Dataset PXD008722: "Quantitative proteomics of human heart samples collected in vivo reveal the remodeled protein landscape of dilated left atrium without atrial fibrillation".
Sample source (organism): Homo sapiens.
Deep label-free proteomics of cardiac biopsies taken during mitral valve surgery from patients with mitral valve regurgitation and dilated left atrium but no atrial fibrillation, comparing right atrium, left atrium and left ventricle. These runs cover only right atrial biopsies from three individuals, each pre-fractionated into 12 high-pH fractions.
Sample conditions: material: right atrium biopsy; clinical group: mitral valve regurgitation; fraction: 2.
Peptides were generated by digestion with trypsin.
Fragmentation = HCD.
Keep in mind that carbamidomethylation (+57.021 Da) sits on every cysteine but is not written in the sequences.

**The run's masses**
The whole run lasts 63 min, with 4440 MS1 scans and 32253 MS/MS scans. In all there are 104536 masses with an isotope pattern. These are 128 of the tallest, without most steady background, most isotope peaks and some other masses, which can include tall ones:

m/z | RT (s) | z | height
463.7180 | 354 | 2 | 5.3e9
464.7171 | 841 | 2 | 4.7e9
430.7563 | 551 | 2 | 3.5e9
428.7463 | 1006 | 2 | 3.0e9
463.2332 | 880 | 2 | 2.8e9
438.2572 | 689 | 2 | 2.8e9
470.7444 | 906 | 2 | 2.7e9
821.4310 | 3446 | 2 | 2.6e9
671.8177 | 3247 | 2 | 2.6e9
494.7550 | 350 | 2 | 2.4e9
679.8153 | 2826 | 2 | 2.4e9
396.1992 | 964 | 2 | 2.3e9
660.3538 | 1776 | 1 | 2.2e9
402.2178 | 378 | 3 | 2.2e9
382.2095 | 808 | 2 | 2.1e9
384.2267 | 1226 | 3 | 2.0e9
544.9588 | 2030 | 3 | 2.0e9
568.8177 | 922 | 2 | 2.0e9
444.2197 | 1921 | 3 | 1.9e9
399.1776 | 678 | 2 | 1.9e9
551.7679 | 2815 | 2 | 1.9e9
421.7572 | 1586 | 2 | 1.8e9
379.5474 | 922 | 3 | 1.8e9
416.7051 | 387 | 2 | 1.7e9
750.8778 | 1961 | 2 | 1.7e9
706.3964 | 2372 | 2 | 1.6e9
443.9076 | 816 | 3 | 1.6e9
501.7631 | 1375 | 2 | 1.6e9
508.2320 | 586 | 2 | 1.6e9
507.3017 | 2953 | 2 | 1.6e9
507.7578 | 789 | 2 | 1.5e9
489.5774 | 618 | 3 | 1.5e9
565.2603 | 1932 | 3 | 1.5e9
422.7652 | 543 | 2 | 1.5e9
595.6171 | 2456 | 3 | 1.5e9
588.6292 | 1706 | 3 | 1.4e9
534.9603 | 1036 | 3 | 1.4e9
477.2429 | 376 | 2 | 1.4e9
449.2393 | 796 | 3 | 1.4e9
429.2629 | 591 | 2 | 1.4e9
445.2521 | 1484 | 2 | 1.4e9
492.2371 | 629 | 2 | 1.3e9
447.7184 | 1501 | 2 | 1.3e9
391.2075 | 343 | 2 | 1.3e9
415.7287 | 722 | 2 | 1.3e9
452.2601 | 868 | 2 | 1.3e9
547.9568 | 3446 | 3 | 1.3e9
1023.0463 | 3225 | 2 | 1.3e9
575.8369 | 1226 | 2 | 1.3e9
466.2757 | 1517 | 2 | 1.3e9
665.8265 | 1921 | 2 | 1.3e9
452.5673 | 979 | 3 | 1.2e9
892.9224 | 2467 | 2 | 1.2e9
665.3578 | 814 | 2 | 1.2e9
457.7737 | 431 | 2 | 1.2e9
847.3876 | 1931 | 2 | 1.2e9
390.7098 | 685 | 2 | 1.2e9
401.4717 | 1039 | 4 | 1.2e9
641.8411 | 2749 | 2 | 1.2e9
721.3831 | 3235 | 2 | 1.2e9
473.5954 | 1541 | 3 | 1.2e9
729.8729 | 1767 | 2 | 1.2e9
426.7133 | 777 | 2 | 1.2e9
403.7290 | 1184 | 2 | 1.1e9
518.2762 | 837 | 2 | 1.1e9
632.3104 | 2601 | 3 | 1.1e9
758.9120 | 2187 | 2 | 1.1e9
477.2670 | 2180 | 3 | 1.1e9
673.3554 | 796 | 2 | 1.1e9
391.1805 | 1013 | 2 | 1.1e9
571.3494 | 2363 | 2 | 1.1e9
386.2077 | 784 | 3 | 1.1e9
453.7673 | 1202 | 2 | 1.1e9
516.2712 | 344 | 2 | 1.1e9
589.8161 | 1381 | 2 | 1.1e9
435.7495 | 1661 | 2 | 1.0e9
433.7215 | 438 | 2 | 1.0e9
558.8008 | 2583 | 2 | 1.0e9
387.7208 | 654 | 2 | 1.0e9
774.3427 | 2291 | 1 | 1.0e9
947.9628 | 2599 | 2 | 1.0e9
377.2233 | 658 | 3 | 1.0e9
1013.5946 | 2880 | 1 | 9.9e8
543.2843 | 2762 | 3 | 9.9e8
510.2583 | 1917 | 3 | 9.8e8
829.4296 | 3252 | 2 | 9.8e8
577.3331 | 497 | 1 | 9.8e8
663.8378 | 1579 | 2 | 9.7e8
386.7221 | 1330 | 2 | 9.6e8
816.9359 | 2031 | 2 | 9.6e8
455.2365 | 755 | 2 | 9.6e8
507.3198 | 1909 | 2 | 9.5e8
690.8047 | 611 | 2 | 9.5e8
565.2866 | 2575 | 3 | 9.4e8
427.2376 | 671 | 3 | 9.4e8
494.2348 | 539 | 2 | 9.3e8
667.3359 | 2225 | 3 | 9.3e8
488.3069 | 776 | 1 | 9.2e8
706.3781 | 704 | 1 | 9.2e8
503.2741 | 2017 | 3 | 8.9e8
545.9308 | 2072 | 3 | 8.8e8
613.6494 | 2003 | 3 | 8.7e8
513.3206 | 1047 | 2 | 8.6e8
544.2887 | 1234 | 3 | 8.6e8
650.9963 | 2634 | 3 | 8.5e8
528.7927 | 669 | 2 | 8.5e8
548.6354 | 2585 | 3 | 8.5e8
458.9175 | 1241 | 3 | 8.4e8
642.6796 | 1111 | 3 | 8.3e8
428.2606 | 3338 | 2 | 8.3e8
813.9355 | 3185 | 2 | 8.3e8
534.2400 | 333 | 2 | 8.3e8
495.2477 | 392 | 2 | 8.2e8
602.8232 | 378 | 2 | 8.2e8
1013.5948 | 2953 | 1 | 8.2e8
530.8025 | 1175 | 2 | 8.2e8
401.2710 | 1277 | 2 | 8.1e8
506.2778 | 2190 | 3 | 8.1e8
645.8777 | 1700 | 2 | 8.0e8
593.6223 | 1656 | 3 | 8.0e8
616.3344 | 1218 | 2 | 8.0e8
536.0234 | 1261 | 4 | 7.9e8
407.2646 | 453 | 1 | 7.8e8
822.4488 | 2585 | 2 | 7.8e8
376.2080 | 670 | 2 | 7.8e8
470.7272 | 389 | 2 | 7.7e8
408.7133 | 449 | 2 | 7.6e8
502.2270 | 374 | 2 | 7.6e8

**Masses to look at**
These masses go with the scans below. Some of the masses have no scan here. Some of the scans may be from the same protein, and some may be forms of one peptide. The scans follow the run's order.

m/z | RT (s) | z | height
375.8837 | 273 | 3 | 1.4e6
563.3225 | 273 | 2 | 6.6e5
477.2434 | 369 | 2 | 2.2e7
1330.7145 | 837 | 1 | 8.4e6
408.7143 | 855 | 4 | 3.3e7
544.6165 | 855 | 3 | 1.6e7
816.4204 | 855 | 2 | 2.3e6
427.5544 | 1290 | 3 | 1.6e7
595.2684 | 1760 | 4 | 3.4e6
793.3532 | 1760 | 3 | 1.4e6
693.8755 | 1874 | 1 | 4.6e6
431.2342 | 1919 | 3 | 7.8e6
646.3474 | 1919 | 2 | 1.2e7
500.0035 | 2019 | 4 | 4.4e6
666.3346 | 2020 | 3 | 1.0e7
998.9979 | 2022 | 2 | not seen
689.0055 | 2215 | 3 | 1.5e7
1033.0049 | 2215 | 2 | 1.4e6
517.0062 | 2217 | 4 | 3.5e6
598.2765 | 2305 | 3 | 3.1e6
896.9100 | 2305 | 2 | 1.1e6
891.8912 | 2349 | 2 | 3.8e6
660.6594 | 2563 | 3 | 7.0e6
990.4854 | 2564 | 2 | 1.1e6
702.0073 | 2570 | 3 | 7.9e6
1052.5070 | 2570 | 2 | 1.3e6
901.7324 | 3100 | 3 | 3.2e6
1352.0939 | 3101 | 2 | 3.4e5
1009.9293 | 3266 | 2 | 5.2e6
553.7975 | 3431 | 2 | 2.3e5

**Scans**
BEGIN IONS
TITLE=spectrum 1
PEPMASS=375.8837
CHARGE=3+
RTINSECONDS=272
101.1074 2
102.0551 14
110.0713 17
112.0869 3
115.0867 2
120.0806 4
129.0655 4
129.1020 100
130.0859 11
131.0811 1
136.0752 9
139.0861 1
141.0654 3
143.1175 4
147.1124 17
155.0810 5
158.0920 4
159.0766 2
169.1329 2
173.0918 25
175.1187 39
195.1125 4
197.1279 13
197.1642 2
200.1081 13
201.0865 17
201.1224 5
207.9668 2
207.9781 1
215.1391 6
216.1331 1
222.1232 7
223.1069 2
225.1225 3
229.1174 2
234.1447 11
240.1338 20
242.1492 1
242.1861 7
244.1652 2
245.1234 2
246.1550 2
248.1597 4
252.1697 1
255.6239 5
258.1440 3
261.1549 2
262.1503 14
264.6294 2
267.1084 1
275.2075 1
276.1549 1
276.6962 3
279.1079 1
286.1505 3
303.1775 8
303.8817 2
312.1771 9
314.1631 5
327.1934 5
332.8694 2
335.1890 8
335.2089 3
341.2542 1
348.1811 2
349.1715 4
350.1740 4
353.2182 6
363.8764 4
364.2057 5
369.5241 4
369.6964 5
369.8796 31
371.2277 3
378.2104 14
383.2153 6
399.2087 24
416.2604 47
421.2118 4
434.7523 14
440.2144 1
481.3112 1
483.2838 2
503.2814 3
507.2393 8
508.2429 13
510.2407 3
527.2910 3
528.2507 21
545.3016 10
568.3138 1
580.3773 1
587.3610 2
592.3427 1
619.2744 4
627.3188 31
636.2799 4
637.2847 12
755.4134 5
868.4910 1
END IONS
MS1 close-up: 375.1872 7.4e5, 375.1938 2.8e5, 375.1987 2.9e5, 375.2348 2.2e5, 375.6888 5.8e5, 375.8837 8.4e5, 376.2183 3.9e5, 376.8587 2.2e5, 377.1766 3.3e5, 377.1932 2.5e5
Labelled peaks: 101.11: imm K | 102.06: a1+ | 110.07: imm H | 112.09: imm R-NH3 | 158.09: y1-NH3+ | 175.12: y1+ | 200.11: y3++ | 240.13: b2-H2O+ | 245.12: y2-NH3+ | 255.62: y4-H2O++ | 258.14: b2+ | 262.15: y2+ | 264.63: y4++ | 314.16: y5++ | 332.87: y8+++ | 341.25: int. LKV | 353.22: b3-H2O+ | 369.70: y6-NH3++ | 369.88: p-H2O+++ | 371.23: b3+ | 378.21: y6++ | 399.21: y3+ | 434.75: y7++ | 481.31: b4-H2O+ | 510.24: y4-H2O+ | 528.25: y4+ | 580.38: b5-H2O+ | 627.32: y5+ | 755.41: y6+ | 868.49: y7+
Suggested sequence: EKLKVEHSR
How sure: almost certain

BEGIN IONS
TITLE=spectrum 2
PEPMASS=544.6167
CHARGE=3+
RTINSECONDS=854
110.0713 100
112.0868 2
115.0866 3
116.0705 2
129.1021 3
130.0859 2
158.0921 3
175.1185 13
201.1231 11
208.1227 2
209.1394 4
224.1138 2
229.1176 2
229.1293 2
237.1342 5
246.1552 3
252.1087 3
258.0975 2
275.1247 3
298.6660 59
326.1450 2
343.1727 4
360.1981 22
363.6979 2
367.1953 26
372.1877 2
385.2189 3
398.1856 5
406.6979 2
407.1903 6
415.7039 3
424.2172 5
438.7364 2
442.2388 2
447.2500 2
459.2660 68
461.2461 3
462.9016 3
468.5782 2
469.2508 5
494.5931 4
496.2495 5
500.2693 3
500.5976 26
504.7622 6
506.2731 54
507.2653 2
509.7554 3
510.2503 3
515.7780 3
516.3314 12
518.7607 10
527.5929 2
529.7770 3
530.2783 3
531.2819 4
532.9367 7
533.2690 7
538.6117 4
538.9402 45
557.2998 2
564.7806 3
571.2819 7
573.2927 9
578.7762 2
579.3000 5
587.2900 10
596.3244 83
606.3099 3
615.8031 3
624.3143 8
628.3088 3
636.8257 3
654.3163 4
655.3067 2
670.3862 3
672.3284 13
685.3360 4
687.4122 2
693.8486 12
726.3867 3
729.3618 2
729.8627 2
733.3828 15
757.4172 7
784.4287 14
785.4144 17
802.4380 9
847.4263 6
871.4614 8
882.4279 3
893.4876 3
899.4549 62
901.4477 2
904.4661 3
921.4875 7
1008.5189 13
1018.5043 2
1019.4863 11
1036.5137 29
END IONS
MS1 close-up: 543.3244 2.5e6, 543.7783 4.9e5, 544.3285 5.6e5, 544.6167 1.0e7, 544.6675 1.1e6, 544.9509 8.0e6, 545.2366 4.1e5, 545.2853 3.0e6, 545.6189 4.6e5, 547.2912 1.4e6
Labelled peaks: 110.07: imm H | 112.09: imm R-NH3 | 158.09: y1-NH3+ | 175.12: y1+ | 201.12: a2+ | 209.14: int. HV-CO | 224.11: int. NH-CO | 229.12: b2+ | 229.13: y2-NH3+ | 237.13: int. HV | 246.16: y2+ | 252.11: int. NH | 275.12: int. HH | 298.67: y5++ | 343.17: y3-NH3+ | 360.20: y3+ | 367.20: y6++ | 385.22: b3+ | 415.70: y7-NH3++ | 424.22: y7++ | 442.24: b4+ | 459.27: y4+ | 468.58: y12+++ | 506.27: y13+++ | 509.76: b9-H2O++ | 510.25: b9-NH3++ | 518.76: b9++ | 531.28: y9++ | 538.61: p-H2O+++ | 538.94: p-NH3+++ | 571.28: b5+ | 578.78: b10-NH3++ | 579.30: y5-NH3+ | 587.29: b10++ | 596.32: y5+ | 615.80: y11-NH3++ | 624.31: y11++ | 628.31: b11-NH3++ | 636.83: b11++ | 654.32: b6-H2O+ | 655.31: b6-NH3+ | 672.33: b6+ | 685.34: b12-NH3++ | 693.85: b12++ | 729.36: b13++ | 729.86: b13++ iso1 | 733.38: y6+ | 757.42: a7+ | 785.41: b7+ | 847.43: y7+ | 871.46: a8+ | 882.43: b8-NH3+ | 899.45: b8+ | 1008.52: a9+ | 1018.50: b9-H2O+ | 1019.49: b9-NH3+ | 1036.51: b9+
Suggested sequence: DIRGETLNHHVNAR
How sure: almost certain

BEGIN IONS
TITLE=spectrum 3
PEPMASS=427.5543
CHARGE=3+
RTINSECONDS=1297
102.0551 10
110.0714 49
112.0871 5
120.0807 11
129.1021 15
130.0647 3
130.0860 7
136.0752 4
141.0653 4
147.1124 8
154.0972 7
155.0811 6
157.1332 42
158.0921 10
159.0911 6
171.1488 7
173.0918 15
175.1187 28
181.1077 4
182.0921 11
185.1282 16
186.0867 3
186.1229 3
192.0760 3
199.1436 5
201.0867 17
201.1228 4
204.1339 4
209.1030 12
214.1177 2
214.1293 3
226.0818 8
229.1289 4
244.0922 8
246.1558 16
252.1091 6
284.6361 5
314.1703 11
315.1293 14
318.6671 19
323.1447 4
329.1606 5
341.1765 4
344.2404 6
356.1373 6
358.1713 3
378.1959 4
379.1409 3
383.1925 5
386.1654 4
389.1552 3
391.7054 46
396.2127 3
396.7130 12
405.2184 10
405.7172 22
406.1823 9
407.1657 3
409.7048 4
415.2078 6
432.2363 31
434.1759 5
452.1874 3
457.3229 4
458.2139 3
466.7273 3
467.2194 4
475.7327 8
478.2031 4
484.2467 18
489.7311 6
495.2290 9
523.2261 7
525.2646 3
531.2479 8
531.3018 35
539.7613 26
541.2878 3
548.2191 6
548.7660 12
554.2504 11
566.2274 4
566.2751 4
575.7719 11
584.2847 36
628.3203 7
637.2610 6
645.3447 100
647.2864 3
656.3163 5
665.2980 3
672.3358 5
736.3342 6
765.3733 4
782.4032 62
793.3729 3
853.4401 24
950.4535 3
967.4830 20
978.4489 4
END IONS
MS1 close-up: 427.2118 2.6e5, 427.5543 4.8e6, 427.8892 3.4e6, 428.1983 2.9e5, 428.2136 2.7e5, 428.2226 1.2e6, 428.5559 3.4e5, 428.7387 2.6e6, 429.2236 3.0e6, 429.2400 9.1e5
Labelled peaks: 102.06: imm E | 110.07: imm H | 112.09: imm R-NH3 | 157.13: a2+ | 158.09: y1-NH3+ | 159.09: imm W | 173.09: int. AE-CO | 175.12: y1+ | 181.11: int. AH-CO | 185.13: b2+ | 186.09: int. NA | 186.12: int. NV-CO | 201.09: int. AE | 209.10: int. AH | 214.12: int. NV | 226.08: int. EN-H2O | 229.13: y2-NH3+ | 244.09: int. EN | 246.16: y2+ | 252.11: int. HN | 314.17: b3+ | 315.13: int. AEN | 323.14: int. NAH | 383.19: y6-NH3++ | 386.17: int. AENA | 391.71: y6++ | 415.21: y3-NH3+ | 432.24: y3+ | 452.19: int. ENAH | 475.73: y8-NH3++ | 484.25: y8++ | 531.30: y4+ | 539.76: y9-H2O++ | 548.77: y9++ | 575.77: y10-NH3++ | 584.28: y10++ | 628.32: y5-NH3+ | 645.34: y5+ | 765.37: y6-NH3+ | 782.40: y6+ | 853.44: y7+ | 950.45: y8-NH3+ | 967.48: y8+
Suggested sequence: LAENAHNVWAR
How sure: almost certain

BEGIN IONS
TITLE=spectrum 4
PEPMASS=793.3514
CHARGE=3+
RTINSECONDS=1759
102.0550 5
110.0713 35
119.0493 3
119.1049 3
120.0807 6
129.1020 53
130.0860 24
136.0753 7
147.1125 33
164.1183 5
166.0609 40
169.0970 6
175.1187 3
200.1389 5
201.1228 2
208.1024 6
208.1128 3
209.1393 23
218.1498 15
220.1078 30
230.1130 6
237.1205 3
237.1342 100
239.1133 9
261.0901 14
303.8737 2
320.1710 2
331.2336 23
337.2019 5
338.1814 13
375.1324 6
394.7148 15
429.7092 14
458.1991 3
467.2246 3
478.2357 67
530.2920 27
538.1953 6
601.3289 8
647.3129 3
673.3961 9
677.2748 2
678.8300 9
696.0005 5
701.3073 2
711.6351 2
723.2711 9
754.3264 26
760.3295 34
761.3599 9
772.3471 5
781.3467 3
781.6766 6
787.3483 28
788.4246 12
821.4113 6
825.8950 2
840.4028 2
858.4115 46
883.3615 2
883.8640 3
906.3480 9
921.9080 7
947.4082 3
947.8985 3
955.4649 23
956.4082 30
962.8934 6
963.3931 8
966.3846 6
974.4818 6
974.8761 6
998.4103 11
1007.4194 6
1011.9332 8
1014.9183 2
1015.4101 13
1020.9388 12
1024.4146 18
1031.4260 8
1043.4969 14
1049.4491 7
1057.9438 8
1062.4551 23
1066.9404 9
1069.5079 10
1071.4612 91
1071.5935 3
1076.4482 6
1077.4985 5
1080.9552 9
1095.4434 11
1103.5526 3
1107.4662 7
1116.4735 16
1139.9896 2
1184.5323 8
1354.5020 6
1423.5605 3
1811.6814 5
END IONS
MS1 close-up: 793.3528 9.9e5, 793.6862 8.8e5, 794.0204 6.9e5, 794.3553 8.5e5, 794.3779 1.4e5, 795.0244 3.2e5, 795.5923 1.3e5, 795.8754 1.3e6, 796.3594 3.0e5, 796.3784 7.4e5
Labelled peaks: 102.06: imm E | 129.10: y1-H2O+ | 130.09: y1-NH3+ | 136.08: imm Y | 147.11: y1+ | 200.14: y2-H2O+ | 201.12: y2-NH3+ | 218.15: y2+ | 230.11: int. GTA | 261.09: b2+ | 375.13: b3+ | 429.71: y9++ | 478.24: y10++ | 530.29: y6+ | 538.20: b4+ | 601.33: y7+ | 723.27: b6+ | 761.36: y8+ | 787.35: p-H2O+++ | 840.40: y9-H2O+ | 858.41: y9+ | 955.46: y10+ | 1069.51: y12+ | 1080.96: b21++ | 1095.44: b9+ | 1107.47: b22-H2O++ | 1116.47: b22++ | 1184.53: y13+
Suggested sequence: (ac)-AM(ox)NYNAKDEVDGGPPCAPGGTAK
How sure: almost certain

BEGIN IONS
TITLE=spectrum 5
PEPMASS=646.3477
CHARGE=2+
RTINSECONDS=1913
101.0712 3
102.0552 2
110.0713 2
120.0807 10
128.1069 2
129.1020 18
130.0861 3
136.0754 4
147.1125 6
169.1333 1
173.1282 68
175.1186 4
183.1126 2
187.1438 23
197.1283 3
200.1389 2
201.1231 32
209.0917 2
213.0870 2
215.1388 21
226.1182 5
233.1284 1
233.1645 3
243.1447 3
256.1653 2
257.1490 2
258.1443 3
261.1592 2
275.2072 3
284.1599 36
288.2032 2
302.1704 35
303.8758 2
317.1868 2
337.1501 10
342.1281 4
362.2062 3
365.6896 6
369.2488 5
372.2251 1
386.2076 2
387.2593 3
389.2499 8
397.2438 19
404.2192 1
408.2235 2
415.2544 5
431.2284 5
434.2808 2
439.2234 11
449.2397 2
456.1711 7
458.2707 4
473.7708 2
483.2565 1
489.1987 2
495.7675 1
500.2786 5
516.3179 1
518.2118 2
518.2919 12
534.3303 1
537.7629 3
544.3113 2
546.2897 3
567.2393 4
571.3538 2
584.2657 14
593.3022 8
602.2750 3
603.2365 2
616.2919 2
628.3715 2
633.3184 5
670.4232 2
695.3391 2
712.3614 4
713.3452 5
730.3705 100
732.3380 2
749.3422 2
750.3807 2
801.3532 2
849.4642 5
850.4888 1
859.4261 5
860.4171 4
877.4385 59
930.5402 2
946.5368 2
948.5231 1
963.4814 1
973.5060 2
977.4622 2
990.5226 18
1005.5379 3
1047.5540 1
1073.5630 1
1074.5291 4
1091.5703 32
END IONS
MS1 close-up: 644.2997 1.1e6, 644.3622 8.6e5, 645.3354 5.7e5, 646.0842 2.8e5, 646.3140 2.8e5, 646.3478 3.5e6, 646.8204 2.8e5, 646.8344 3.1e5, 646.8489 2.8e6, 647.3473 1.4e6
Labelled peaks: 102.06: imm E | 120.08: imm F | 129.10: y1-H2O+ | 130.09: y1-NH3+ | 147.11: y1+ | 173.13: a2+ | 183.11: b2-H2O+ | 187.14: int. IT-CO | 197.13: int. IT-H2O | 201.12: b2+ | 213.09: int. PD | 215.14: int. IT | 233.16: int. LF-CO | 243.14: int. NK | 261.16: int. LF | 275.21: y2+ | 284.16: b3-H2O+ | 302.17: b3+ | 342.13: int. PDE | 362.21: int. TLF | 365.69: y6++ | 372.23: y3-NH3+ | 387.26: a4+ | 389.25: y3+ | 397.24: b4-H2O+ | 415.25: b4+ | 439.22: y7++ | 456.17: int. PDEN | 489.20: int. FPDE | 495.77: y8++ | 500.28: y4-H2O+ | 518.29: y4+ | 544.31: b5-H2O+ | 546.29: y9++ | 584.27: int. PDENK | 616.29: y5-NH3+ | 633.32: y5+ | 712.36: y6-H2O+ | 713.35: y6-NH3+ | 730.37: y6+ | 859.43: y7-H2O+ | 860.42: y7-NH3+ | 877.44: y7+ | 973.51: y8-NH3+ | 990.52: y8+ | 1073.56: y9-H2O+ | 1091.57: y9+
Suggested sequence: SITLFPDENKK
How sure: almost certain

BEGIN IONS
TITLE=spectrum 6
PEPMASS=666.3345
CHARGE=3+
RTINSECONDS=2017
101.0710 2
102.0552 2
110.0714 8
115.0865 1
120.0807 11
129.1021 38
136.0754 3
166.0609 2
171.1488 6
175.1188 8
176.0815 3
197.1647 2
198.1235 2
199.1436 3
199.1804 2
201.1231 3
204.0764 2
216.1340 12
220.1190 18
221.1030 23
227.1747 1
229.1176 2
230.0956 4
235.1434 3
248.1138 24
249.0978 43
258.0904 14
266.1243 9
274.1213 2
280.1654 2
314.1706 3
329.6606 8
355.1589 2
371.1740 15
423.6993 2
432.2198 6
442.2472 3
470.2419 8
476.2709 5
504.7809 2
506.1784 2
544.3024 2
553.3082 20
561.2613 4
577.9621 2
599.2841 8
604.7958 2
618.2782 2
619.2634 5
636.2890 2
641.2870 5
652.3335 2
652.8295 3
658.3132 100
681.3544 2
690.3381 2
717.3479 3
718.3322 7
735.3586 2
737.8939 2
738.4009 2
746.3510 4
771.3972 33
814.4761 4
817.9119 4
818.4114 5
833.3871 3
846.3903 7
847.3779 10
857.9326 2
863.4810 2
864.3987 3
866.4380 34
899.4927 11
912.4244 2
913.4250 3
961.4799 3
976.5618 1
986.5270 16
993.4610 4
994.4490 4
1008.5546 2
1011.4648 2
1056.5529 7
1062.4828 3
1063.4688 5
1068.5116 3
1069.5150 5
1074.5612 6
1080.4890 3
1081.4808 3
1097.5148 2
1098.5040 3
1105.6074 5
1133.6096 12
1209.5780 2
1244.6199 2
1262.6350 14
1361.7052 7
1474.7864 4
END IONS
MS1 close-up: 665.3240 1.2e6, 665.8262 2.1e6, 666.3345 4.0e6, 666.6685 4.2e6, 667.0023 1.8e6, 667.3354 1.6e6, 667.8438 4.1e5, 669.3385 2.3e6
Labelled peaks: 101.07: a1+ | 102.06: imm E | 110.07: imm H | 120.08: imm F | 175.12: y1+ | 198.12: int. SK-H2O | 201.12: int. VE-CO | 216.13: int. SK | 229.12: int. VE | 230.10: int. PC-CO | 248.11: b2-H2O+ | 249.10: b2-NH3+ | 258.09: int. PC | 266.12: b2+ | 274.12: int. CL | 329.66: y5++ | 355.16: int. PEQ | 371.17: int. PCL | 423.70: b7-H2O++ | 432.22: y3+ | 470.24: int. PCLV | 506.18: b4-NH3+ | 561.26: y4+ | 577.96: y14+++ | 599.28: int. PCLVE | 604.80: b10-H2O++ | 618.28: b5-H2O+ | 619.26: b5-NH3+ | 636.29: b5+ | 641.29: y5-NH3+ | 658.31: y5+ | 681.35: y11++ | 717.35: b6-H2O+ | 718.33: b6-NH3+ | 735.36: b6+ | 737.89: y12++ | 738.40: y12++ iso1 | 746.35: int. PCLVEF | 771.40: y6+ | 817.91: y13++ | 818.41: y13++ iso1 | 846.39: b7-H2O+ | 847.38: b7-NH3+ | 857.93: y14-NH3++ | 864.40: b7+ | 866.44: y14++ | 899.49: y7+ | 986.53: y8+ | 993.46: b8-H2O+ | 994.45: b8-NH3+ | 1011.46: b8+ | 1080.49: b9-H2O+ | 1081.48: b9-NH3+ | 1098.50: b9+ | 1209.58: b10-NH3+ | 1244.62: y10-H2O+ | 1262.64: y10+ | 1361.71: y11+ | 1474.79: y12+
Suggested sequence: QHPCLVEFSKLPEQER
How sure: almost certain

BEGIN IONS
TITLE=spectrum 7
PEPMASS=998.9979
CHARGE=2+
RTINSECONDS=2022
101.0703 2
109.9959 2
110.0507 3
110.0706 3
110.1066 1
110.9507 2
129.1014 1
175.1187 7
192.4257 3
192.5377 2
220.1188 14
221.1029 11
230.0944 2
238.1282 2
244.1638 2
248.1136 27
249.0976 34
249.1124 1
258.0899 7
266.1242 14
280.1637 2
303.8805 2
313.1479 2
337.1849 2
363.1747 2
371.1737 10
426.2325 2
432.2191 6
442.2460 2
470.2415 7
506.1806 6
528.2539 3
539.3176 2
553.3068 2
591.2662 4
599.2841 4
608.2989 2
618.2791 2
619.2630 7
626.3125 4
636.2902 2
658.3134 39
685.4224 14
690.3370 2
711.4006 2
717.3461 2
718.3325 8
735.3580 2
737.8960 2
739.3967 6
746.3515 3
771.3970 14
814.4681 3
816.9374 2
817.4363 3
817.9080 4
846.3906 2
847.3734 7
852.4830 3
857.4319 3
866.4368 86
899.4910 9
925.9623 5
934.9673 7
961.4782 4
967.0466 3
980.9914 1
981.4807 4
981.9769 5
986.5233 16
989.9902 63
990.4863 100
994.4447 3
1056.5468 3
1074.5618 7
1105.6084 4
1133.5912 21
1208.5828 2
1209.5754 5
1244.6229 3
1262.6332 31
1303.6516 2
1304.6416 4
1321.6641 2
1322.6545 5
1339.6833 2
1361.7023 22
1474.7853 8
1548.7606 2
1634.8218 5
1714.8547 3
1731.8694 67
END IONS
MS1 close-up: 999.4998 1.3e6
The same neutral mass as scan 6, in a different charge state and at about the same time. Recurring here: that scan's y7+, y8+, y10+, y11+, y12+, y12++, y13++ and y14++.
Labelled peaks: 101.07: a1+ | 110.07: imm H | 175.12: y1+ | 230.09: int. PC-CO | 238.13: a2+ | 248.11: b2-H2O+ | 249.10: b2-NH3+ | 258.09: int. PC | 266.12: b2+ | 363.17: b3+ | 371.17: int. PCL | 432.22: y3+ | 470.24: int. PCLV | 506.18: b4-NH3+ | 599.28: int. PCLVE | 608.30: a5+ | 618.28: b5-H2O+ | 619.26: b5-NH3+ | 636.29: b5+ | 658.31: y5+ | 717.35: b6-H2O+ | 718.33: b6-NH3+ | 735.36: b6+ | 737.90: y12++ | 746.35: int. PCLVEF | 771.40: y6+ | 817.91: y13++ | 846.39: b7-H2O+ | 847.37: b7-NH3+ | 857.43: y14-H2O++ | 866.44: y14++ | 899.49: y7+ | 925.96: y15-H2O++ | 934.97: y15++ | 986.52: y8+ | 989.99: p-H2O++ | 990.49: p-NH3++ | 994.44: b8-NH3+ | 1133.59: y9+ | 1208.58: b10-H2O+ | 1209.58: b10-NH3+ | 1244.62: y10-H2O+ | 1262.63: y10+ | 1321.66: b11-H2O+ | 1322.65: b11-NH3+ | 1339.68: b11+ | 1361.70: y11+ | 1474.79: y12+ | 1634.82: y13+ | 1714.85: y14-NH3+ | 1731.87: y14+
Suggested sequence: QHPCLVEFSKLPEQER
How sure: almost certain

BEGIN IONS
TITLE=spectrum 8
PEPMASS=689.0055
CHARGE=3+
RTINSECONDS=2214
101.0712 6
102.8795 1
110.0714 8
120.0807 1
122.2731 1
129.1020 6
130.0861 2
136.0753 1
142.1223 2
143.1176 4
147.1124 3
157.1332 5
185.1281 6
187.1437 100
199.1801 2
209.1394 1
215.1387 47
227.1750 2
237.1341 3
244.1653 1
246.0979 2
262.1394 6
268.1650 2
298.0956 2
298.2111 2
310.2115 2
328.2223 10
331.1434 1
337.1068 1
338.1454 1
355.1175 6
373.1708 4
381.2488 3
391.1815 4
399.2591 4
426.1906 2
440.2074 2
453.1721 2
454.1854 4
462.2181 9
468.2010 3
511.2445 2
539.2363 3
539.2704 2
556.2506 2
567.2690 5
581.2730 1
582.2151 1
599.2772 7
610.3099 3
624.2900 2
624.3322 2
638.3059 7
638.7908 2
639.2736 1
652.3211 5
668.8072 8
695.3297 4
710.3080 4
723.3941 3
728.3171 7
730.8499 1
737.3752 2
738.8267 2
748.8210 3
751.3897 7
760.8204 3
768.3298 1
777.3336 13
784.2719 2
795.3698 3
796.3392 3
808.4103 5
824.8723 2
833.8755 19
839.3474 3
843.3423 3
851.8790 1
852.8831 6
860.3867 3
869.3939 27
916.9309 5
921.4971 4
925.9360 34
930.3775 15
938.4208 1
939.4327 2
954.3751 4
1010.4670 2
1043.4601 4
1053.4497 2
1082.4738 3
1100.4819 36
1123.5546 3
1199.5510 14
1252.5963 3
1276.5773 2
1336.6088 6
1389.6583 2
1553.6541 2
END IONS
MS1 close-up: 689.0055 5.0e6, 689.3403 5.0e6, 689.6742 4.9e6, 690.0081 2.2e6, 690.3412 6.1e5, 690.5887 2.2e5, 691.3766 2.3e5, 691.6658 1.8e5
Labelled peaks: 110.07: imm H | 129.10: y1-H2O+ | 130.09: y1-NH3+ | 147.11: y1+ | 157.13: int. LA-CO | 185.13: int. LA | 187.14: a2+ | 199.18: int. LL-CO | 209.14: int. HV-CO | 215.14: b2+ | 227.18: int. LL | 237.13: int. HV | 262.14: y2+ | 298.10: int. CH | 298.21: int. LLA | 310.21: b3-H2O+ | 328.22: b3+ | 331.14: int. LGC | 338.15: int. EHA | 355.12: int. GCH | 373.17: y3-H2O+ | 381.25: b4-H2O+ | 391.18: y3+ | 399.26: b4+ | 453.17: int. DEHA | 454.19: int. GCHV | 462.22: y4+ | 468.20: int. LGCH | 599.28: y5+ | 668.81: y12++ | 710.31: y6-H2O+ | 728.32: y6+ | 748.82: y13++ | 768.33: y14-H2O++ | 777.33: y14++ | 824.87: y15-H2O++ | 833.88: y15++ | 843.34: y7+ | 860.39: y16-H2O++ | 869.39: y16++ | 916.93: y17-H2O++ | 925.94: y17++ | 930.38: y8+ | 1043.46: y9+ | 1082.47: y10-H2O+ | 1100.48: y10+ | 1199.55: y11+ | 1336.61: y12+ | 1553.65: y14+
Suggested sequence: TLLALGCHVGISDEHAEDK
How sure: almost certain

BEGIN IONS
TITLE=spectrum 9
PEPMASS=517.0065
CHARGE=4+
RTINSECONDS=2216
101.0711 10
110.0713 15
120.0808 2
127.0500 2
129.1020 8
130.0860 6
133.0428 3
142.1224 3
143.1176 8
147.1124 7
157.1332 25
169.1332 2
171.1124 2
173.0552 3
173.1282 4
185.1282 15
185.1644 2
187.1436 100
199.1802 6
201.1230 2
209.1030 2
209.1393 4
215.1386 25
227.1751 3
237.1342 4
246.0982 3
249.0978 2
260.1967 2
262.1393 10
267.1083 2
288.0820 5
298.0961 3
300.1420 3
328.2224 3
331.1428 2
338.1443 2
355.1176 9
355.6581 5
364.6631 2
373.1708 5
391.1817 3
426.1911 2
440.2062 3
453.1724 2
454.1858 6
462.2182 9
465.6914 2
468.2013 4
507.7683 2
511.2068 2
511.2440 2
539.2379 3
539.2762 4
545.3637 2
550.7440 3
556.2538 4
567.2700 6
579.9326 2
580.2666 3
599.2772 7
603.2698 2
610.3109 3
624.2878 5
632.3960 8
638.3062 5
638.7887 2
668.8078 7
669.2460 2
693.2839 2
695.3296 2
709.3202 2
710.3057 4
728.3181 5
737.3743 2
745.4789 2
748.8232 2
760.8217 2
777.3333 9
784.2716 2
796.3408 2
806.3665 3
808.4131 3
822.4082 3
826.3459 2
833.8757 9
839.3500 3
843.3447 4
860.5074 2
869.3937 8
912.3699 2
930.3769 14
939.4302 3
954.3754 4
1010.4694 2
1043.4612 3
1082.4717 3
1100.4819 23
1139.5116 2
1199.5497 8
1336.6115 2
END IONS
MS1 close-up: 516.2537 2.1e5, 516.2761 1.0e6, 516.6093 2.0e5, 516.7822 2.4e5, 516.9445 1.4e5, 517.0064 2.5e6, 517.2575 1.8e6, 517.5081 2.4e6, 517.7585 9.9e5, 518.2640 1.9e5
The same neutral mass as scan 8, at another charge and at about the same time. Shared peaks include that scan's y10+, y11+, y12+, y12++, y13++, y14++, y15++ and y16++.
Labelled peaks: 110.07: imm H | 129.10: y1-H2O+ | 130.09: y1-NH3+ | 133.04: imm C(cam) | 143.12: int. LG-CO | 147.11: y1+ | 157.13: int. LA-CO | 171.11: int. LG | 173.13: int. IS-CO | 185.13: int. LA | 187.14: a2+ | 199.18: int. LL-CO | 201.12: int. IS | 209.10: int. HA | 209.14: int. HV-CO | 215.14: b2+ | 227.18: int. LL | 237.13: int. HV | 249.10: int. EH-H2O | 262.14: y2+ | 267.11: int. EH | 298.10: int. CH | 300.14: y5++ | 328.22: b3+ | 331.14: int. LGC | 338.14: int. EHA | 355.12: int. GCH | 355.66: y6-H2O++ | 364.66: y6++ | 373.17: y3-H2O+ | 391.18: y3+ | 453.17: int. DEHA | 454.19: int. GCHV | 462.22: y4+ | 465.69: y8++ | 468.20: int. LGCH | 550.74: y10++ | 556.25: y15+++ | 579.93: y16+++ | 580.27: y16+++ iso1 | 599.28: y5+ | 668.81: y12++ | 710.31: y6-H2O+ | 728.32: y6+ | 748.82: y13++ | 777.33: y14++ | 833.88: y15++ | 843.34: y7+ | 869.39: y16++ | 912.37: y8-H2O+ | 930.38: y8+ | 1043.46: y9+ | 1082.47: y10-H2O+ | 1100.48: y10+ | 1199.55: y11+ | 1336.61: y12+
Suggested sequence: TLLALGCHVGISDEHAEDK
How sure: almost certain

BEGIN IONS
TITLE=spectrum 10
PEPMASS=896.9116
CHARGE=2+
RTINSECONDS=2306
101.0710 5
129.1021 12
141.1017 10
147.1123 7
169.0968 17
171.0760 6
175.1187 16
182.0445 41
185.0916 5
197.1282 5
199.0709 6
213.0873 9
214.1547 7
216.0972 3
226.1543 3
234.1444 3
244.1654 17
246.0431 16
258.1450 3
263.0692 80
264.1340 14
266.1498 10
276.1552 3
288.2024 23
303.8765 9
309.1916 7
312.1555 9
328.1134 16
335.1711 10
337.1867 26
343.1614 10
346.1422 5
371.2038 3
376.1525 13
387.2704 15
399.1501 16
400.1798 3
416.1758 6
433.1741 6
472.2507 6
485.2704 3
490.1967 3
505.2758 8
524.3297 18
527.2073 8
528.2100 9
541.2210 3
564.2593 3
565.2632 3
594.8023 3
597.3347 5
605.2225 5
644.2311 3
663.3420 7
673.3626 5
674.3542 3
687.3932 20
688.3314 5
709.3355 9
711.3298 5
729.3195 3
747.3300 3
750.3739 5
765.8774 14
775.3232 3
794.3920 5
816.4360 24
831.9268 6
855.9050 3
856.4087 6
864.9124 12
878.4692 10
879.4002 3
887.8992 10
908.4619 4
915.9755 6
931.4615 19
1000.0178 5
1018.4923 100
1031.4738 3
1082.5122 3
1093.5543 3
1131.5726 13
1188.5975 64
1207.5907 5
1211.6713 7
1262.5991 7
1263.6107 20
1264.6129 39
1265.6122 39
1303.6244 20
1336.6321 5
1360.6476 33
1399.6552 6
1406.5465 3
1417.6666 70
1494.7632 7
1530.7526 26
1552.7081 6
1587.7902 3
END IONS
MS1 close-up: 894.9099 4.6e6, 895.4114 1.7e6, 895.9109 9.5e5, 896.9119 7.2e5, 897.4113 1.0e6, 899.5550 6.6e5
Labelled peaks: 175.12: y1+ | 199.07: b2-CH4SO+ | 258.15: int. GIS | 263.07: b2+ | 288.20: y2+ | 312.16: b3-CH4SO+ | 343.16: int. LGGN(deam) | 376.15: b3+ | 387.27: y3+ | 433.17: b4+ | 490.20: b5+ | 524.33: y4+ | 541.22: b6-CH4SO+ | 594.80: y10++ | 605.22: b6+ | 644.23: b7-H2O+ | 687.39: y5+ | 709.34: y13++ | 711.33: b8-CH4SO+ | 747.33: a8+ | 765.88: y14++ | 775.32: b8+ | 816.44: y6+ | 864.91: p-CH4SO++ | 887.90: p-H2O++ | 931.46: y7+ | 1018.49: y8+ | 1131.57: y9+ | 1188.60: y10+ | 1303.62: y11+ | 1360.65: y12+ | 1399.66: y13-H2O+ | 1406.55: b13+ | 1417.67: y13+ | 1530.75: y14+
Suggested sequence: DM(ox)LGGN(deam)GISDEYHVIR
How sure: almost certain

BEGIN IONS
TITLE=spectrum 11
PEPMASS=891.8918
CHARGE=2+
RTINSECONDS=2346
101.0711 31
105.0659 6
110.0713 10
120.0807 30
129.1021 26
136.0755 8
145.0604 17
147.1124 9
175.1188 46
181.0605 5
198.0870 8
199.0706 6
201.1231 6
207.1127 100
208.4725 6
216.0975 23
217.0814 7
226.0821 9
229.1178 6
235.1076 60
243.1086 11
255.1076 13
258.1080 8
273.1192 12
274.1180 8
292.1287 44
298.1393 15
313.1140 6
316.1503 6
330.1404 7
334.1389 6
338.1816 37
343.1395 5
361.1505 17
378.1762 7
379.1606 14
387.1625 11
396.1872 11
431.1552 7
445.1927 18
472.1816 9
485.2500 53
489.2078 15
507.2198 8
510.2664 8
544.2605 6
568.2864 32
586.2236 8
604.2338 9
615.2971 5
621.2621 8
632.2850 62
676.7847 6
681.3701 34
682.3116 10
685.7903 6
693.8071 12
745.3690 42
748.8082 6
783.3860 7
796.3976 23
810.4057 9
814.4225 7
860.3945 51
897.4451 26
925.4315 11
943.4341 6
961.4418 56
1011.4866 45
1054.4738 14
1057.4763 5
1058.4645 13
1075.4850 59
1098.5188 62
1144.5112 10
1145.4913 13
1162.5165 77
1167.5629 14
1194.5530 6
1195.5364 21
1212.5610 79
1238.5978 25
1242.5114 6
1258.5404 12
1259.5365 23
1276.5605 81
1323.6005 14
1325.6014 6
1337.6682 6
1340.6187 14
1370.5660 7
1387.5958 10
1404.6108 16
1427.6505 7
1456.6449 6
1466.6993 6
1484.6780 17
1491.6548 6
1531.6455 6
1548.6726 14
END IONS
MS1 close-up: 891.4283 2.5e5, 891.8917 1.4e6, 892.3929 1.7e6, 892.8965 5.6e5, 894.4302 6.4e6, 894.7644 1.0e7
Labelled peaks: 101.07: imm Q | 120.08: imm F | 136.08: imm Y | 145.06: int. GS | 175.12: y1+ | 198.09: int. SQ-H2O | 199.07: int. TD-H2O | 201.12: int. DI-CO | 207.11: a2+ | 216.10: int. SQ | 217.08: int. TD | 229.12: int. DI | 235.11: b2+ | 243.11: int. QN | 255.11: int. GSQ-H2O | 273.12: int. GSQ | 274.12: b3-H2O+ | 292.13: b3+ | 330.14: int. SQN | 338.18: y2+ | 361.15: b4-H2O+ | 379.16: b4+ | 387.16: int. GSQN | 485.25: y3+ | 489.21: b5-H2O+ | 507.22: b5+ | 568.29: y4-CH4SO+ | 604.23: b6-NH3+ | 621.26: b6+ | 632.29: y4+ | 681.37: y5-CH4SO+ | 693.81: y11-H2O++ | 745.37: y5+ | 796.40: y6-CH4SO+ | 860.39: y6+ | 897.45: y7-CH4SO+ | 943.43: y7-H2O+ | 961.44: y7+ | 1011.49: y8-CH4SO+ | 1057.48: y8-H2O+ | 1058.46: y8-NH3+ | 1075.49: y8+ | 1098.52: y9-CH4SO+ | 1144.51: y9-H2O+ | 1145.49: y9-NH3+ | 1162.52: y9+ | 1212.56: y10-CH4SO+ | 1258.54: y10-H2O+ | 1259.54: y10-NH3+ | 1276.56: y10+ | 1340.62: y11-CH4SO+ | 1387.60: y11-NH3+ | 1404.61: y11+ | 1427.65: y12-CH4SO+ | 1484.68: y13-CH4SO+ | 1491.65: y12+ | 1531.65: y13-NH3+ | 1548.67: y13+
Suggested sequence: SFGSQNSNTDIM(ox)FYR
How sure: almost certain

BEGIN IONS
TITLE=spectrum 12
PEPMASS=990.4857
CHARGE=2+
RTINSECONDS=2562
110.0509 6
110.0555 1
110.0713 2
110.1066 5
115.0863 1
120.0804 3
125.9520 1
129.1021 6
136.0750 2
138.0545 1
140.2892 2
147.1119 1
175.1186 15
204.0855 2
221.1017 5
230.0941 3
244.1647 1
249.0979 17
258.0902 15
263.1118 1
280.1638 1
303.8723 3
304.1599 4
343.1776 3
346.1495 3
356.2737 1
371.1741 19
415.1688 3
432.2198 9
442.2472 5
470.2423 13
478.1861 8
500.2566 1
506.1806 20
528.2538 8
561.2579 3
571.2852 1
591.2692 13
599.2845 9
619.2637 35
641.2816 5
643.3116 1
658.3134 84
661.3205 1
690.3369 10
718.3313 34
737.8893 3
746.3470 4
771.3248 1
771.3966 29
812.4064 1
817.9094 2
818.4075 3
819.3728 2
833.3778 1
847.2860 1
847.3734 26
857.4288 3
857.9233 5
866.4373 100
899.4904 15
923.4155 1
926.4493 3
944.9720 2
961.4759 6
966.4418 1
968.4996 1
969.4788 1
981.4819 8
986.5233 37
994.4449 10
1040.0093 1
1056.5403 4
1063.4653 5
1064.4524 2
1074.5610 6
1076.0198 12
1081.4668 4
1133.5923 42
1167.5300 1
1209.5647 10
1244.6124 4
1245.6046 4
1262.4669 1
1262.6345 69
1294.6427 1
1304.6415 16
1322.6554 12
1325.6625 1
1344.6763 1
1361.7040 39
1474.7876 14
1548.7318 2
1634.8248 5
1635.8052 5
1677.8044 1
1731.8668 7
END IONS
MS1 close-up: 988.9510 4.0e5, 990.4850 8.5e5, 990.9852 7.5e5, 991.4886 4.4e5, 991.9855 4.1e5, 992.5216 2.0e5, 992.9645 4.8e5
Against scan 7, the neutral mass is about 17.02 Da lighter. Shared peaks include scan 7's y10+, y11+, y12+, y12++, y13+, y13++, y14+ and y14++. Moved by the same mass: that scan's b2+ to 249.10, b3+ to 346.15, b5+ to 619.26, b6+ to 718.33, b11+ to 1322.66.
Labelled peaks: 110.07: imm H | 120.08: imm F | 175.12: y1+ | 221.10: a2+ | 230.09: int. PC-CO | 249.10: b2+ | 258.09: int. PC | 304.16: y2+ | 346.15: b3+ | 371.17: int. PCL | 432.22: y3+ | 470.24: int. PCLV | 478.19: a4+ | 506.18: b4+ | 561.26: y4+ | 591.27: a5+ | 599.28: int. PCLVE | 619.26: b5+ | 641.28: y5-NH3+ | 658.31: y5+ | 690.34: a6+ | 718.33: b6+ | 737.89: y12++ | 746.35: int. PCLVEF | 771.40: y6+ | 817.91: y13++ | 847.37: b7+ | 857.43: y14-H2O++ | 857.92: y14-NH3++ | 866.44: y14++ | 899.49: y7+ | 926.45: y15-NH3++ | 966.44: a8+ | 981.48: p-H2O++ | 986.52: y8+ | 994.44: b8+ | 1063.47: b9-H2O+ | 1064.45: b9-NH3+ | 1081.47: b9+ | 1133.59: y9+ | 1209.56: b10+ | 1244.61: y10-H2O+ | 1245.60: y10-NH3+ | 1262.63: y10+ | 1304.64: b11-H2O+ | 1322.66: b11+ | 1344.68: y11-NH3+ | 1361.70: y11+ | 1474.79: y12+ | 1548.73: b13+ | 1634.82: y13+ | 1731.87: y14+
Suggested sequence: (pyro)-QHPCLVEFSKLPEQER
How sure: almost certain

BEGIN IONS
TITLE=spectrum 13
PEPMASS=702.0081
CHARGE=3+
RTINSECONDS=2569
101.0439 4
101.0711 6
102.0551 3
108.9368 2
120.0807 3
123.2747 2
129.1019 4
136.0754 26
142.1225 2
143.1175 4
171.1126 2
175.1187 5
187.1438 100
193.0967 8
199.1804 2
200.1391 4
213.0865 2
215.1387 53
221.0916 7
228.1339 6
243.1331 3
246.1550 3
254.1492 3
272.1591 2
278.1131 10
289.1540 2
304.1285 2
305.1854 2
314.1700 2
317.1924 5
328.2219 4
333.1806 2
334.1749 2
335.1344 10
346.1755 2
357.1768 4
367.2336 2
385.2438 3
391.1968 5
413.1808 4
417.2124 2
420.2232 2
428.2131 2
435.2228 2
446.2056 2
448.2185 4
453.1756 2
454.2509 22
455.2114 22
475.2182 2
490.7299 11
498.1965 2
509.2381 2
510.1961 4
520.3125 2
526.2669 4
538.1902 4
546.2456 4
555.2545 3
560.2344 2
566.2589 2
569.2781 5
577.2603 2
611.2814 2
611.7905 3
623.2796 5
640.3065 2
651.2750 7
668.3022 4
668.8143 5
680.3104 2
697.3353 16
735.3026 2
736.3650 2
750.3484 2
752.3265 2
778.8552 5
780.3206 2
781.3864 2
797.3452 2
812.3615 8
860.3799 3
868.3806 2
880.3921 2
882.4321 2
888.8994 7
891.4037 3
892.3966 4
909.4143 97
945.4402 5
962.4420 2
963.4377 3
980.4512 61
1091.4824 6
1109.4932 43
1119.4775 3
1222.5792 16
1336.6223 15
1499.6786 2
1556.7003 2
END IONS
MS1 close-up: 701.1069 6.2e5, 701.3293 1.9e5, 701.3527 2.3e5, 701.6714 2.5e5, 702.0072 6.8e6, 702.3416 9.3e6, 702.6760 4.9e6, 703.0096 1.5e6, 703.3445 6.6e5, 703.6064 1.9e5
Labelled peaks: 101.07: imm Q | 102.06: imm E | 136.08: imm Y | 143.12: int. LG-CO | 171.11: int. LG | 175.12: y1+ | 187.14: a2+ | 193.10: int. GY-CO | 200.14: int. NL-CO | 213.09: int. PD | 215.14: b2+ | 221.09: int. GY | 228.13: int. NL | 243.13: int. LE | 246.16: y2+ | 278.11: int. YN | 314.17: int. LEA | 317.19: y3+ | 328.22: b3+ | 334.17: int. LGY | 335.13: int. GYN | 357.18: int. NLE | 367.23: b4-H2O+ | 385.24: b4+ | 391.20: int. YNL | 428.21: int. NLEA | 446.21: y8-H2O++ | 448.22: int. GYNL | 454.25: y4+ | 455.21: y8++ | 490.73: y9++ | 498.20: int. YGYN | 546.25: y10-H2O++ | 555.25: y10++ | 569.28: y5+ | 611.79: y11++ | 668.81: y12++ | 680.31: y6-NH3+ | 697.34: y6+ | 750.35: y13++ | 778.86: y14++ | 812.36: y7+ | 860.38: y15++ | 880.39: y16-NH3++ | 882.43: b8+ | 888.90: y16++ | 891.40: y8-H2O+ | 892.40: y8-NH3+ | 909.41: y8+ | 945.44: y17++ | 962.44: y9-H2O+ | 980.45: y9+ | 1091.48: y10-H2O+ | 1109.49: y10+ | 1222.58: y11+ | 1336.62: y12+ | 1499.68: y13+ | 1556.70: y14+
Suggested sequence: TLLGYGYNLEAPDQDHAAR
How sure: almost certain

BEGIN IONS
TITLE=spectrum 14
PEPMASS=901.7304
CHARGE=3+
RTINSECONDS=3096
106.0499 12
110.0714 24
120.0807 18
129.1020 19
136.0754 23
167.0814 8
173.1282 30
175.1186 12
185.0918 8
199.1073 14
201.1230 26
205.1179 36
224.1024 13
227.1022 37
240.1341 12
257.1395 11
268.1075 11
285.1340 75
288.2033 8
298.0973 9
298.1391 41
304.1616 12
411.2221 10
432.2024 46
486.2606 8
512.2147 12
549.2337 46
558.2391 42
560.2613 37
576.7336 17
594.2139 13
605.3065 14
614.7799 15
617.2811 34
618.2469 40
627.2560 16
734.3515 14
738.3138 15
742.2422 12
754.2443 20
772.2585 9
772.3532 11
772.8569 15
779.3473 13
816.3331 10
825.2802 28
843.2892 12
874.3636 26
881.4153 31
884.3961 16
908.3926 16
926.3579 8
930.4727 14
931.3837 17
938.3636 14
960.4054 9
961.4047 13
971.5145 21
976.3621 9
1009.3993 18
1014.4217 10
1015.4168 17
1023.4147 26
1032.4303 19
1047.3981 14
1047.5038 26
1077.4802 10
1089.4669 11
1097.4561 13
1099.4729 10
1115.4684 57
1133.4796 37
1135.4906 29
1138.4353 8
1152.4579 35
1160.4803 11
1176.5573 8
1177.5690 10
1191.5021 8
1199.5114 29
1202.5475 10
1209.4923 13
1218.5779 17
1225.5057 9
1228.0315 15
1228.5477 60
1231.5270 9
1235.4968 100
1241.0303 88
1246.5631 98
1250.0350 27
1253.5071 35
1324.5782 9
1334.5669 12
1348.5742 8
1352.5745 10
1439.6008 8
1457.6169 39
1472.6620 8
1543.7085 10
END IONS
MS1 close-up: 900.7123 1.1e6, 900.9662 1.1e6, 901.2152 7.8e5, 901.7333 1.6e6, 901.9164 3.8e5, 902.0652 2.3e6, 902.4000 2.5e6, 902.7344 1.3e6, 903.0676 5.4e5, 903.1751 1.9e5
Labelled peaks: 106.05: y1+ | 110.07: imm H | 120.08: imm F | 173.13: int. TV-CO | 199.11: int. PE-CO | 201.12: int. TV | 205.12: y2+ | 227.10: int. PE | 257.14: a2+ | 285.13: b2+ | 298.10: int. CH | 298.14: int. PEA | 411.22: int. LPEA | 432.20: b3+ | 558.24: b10-H2O++ | 560.26: b4+ | 614.78: b11-H2O++ | 617.28: b5+ | 772.35: b14++ | 772.86: b14++ iso1 | 816.33: y7+ | 874.36: b7+ | 931.38: b8+ | 976.36: y8+ | 1014.42: b9-H2O+ | 1015.42: b9-NH3+ | 1032.43: b9+ | 1047.40: y9+ | 1077.48: b19++ | 1115.47: b10-H2O+ | 1133.48: b10+ | 1160.48: y10+ | 1199.51: b21++ | 1228.55: b11-H2O+ | 1231.53: y11+ | 1241.03: b22-H2O++ | 1246.56: b11+ | 1250.04: b22++ | 1439.60: y13-H2O+ | 1457.62: y13+ | 1472.66: b13+ | 1543.71: b14+
Suggested sequence: FHFQGPCGTTLPEALACHEN(deam)ETVS
How sure: highly likely

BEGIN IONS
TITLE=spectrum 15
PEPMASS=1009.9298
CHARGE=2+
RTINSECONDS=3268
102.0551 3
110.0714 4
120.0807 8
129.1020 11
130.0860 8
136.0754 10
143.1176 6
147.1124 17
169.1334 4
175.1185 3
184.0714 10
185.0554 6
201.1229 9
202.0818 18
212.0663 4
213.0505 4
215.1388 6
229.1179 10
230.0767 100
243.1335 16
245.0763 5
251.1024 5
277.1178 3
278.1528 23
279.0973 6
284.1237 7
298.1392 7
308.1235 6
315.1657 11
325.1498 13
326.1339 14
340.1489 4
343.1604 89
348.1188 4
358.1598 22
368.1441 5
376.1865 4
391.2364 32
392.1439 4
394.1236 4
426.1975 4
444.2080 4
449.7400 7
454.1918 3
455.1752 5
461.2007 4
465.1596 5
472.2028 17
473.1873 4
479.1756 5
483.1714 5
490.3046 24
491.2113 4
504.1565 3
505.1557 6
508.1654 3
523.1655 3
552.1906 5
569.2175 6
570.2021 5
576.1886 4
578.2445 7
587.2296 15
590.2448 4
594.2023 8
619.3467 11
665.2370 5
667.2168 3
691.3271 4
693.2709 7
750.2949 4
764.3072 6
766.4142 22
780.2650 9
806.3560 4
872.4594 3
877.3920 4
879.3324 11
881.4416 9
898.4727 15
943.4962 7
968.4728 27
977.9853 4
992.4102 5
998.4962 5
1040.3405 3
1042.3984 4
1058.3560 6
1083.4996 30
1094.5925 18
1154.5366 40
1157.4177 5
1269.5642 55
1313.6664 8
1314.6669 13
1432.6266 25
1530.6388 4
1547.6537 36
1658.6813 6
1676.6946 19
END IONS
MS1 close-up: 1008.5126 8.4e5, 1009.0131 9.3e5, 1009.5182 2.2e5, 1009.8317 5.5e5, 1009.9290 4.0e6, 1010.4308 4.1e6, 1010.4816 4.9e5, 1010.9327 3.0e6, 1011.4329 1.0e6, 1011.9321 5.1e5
Labelled peaks: 102.06: imm E | 120.08: imm F | 129.10: y1-H2O+ | 130.09: y1-NH3+ | 136.08: imm Y | 147.11: y1+ | 201.12: int. DL-CO | 202.08: a2+ | 212.07: b2-H2O+ | 213.05: b2-NH3+ | 215.14: int. LE-CO | 229.12: int. DL | 230.08: b2+ | 243.13: int. LE | 245.08: int. ED | 251.10: int. DY-CO | 277.12: int. FE | 278.15: y2+ | 279.10: int. DY | 315.17: a3+ | 325.15: b3-H2O+ | 326.13: b3-NH3+ | 340.15: int. DLE-H2O | 343.16: b3+ | 358.16: int. DLE | 376.19: int. FEV | 391.24: y3+ | 392.14: int. DFE | 394.12: int. DYD | 444.21: a4+ | 454.19: b4-H2O+ | 455.18: b4-NH3+ | 465.16: int. DYDA | 472.20: b4+ | 473.19: int. DLED | 479.18: int. SDFE | 490.30: y4+ | 491.21: int. DFEV | 523.17: int. EDYD | 569.22: b5-H2O+ | 570.20: b5-NH3+ | 587.23: b5+ | 619.35: y5+ | 750.29: b6+ | 766.41: y6+ | 881.44: y7+ | 968.47: y8+ | 1083.50: y9+ | 1154.54: y10+ | 1269.56: y11+ | 1432.63: y12+ | 1530.64: y13-NH3+ | 1547.65: y13+ | 1658.68: y14-H2O+ | 1676.69: y14+
Suggested sequence: NDLEDYDADSDFEVLMK
How sure: almost certain

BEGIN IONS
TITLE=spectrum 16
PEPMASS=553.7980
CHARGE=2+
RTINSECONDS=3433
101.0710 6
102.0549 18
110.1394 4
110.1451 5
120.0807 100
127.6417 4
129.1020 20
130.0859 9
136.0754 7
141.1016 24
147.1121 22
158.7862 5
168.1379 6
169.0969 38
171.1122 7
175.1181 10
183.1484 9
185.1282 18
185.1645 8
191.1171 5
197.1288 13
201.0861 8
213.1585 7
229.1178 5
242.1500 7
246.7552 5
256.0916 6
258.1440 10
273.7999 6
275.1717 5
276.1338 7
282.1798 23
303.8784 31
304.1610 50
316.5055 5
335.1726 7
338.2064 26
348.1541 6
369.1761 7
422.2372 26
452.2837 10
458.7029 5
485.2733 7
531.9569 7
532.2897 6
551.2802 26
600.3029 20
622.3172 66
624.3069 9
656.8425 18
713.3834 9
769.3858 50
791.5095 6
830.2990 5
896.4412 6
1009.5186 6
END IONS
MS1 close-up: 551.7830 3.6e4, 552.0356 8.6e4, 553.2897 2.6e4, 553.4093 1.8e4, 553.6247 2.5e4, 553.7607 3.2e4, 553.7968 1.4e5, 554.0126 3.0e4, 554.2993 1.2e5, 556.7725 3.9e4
Labelled peaks: 101.07: imm Q | 102.05: imm E | 120.08: imm F | 129.10: y1-H2O+ | 130.09: y1-NH3+ | 147.11: y1+ | 197.13: a2+ | 201.09: int. AE | 258.14: y2-NH3+ | 275.17: y2+ | 276.13: int. FQ | 338.21: b3+ | 348.15: int. FAE | 422.24: y3+ | 485.27: b4+ | 551.28: y4+ | 622.32: y5+ | 769.39: y6+
Suggested sequence: (pyro)-QLLFAEFQK
How sure: almost certain

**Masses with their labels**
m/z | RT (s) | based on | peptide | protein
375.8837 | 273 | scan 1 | EKLKVEHSR | RYR2
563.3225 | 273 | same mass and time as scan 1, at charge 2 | EKLKVEHSR | RYR2
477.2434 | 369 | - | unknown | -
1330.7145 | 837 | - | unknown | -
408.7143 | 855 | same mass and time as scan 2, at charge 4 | DIRGETLNHHVNAR | RDH13
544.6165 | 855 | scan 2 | DIRGETLNHHVNAR | RDH13
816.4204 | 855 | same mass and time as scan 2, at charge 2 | DIRGETLNHHVNAR | RDH13
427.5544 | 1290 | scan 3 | LAENAHNVWAR | RYR2
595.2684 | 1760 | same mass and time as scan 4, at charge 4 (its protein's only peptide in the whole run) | (ac)-AM(ox)NYNAKDEVDGGPPCAPGGTAK | TMEM30A (rests on one peptide)
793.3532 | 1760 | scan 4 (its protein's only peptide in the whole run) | (ac)-AM(ox)NYNAKDEVDGGPPCAPGGTAK | TMEM30A (rests on one peptide)
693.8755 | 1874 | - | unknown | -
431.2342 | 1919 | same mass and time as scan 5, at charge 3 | SITLFPDENKK | RYR2
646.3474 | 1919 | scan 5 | SITLFPDENKK | RYR2
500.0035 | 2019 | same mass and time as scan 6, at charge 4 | QHPCLVEFSKLPEQER | RYR2
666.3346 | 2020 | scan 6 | QHPCLVEFSKLPEQER | RYR2
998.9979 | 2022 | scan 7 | QHPCLVEFSKLPEQER | RYR2
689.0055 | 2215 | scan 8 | TLLALGCHVGISDEHAEDK | RYR2
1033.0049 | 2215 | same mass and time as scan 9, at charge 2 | TLLALGCHVGISDEHAEDK | RYR2
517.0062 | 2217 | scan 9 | TLLALGCHVGISDEHAEDK | RYR2
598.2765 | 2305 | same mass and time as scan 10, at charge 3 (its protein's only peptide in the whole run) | DM(ox)LGGN(deam)GISDEYHVIR | GCDH (rests on one peptide)
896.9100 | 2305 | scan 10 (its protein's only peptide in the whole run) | DM(ox)LGGN(deam)GISDEYHVIR | GCDH (rests on one peptide)
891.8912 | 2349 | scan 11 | SFGSQNSNTDIM(ox)FYR | RYR2
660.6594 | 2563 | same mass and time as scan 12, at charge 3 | (pyro)-QHPCLVEFSKLPEQER | RYR2
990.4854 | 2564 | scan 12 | (pyro)-QHPCLVEFSKLPEQER | RYR2
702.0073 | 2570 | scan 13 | TLLGYGYNLEAPDQDHAAR | RYR2
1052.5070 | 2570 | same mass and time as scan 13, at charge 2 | TLLGYGYNLEAPDQDHAAR | RYR2
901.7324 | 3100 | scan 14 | FHFQGPCGTTLPEALACHEN(deam)ETVS | SIRT5
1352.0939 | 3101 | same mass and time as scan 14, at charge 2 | FHFQGPCGTTLPEALACHEN(deam)ETVS | SIRT5
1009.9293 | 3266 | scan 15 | NDLEDYDADSDFEVLMK | RYR2
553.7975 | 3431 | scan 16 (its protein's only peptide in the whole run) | (pyro)-QLLFAEFQK | HDAC5 (rests on one peptide)

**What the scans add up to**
- Scans 1, 3, 5, 6, 7, 8, 9, 11, 12, 13 and 15: 8 peptides of Ryanodine receptor 2 (RYR2, Q92736). These scans cover residues 830-838, 914-929, 942-960, 999-1009, 1056-1074, 1289-1303, 1332-1348 and 1735-1745 of its 4967 residues.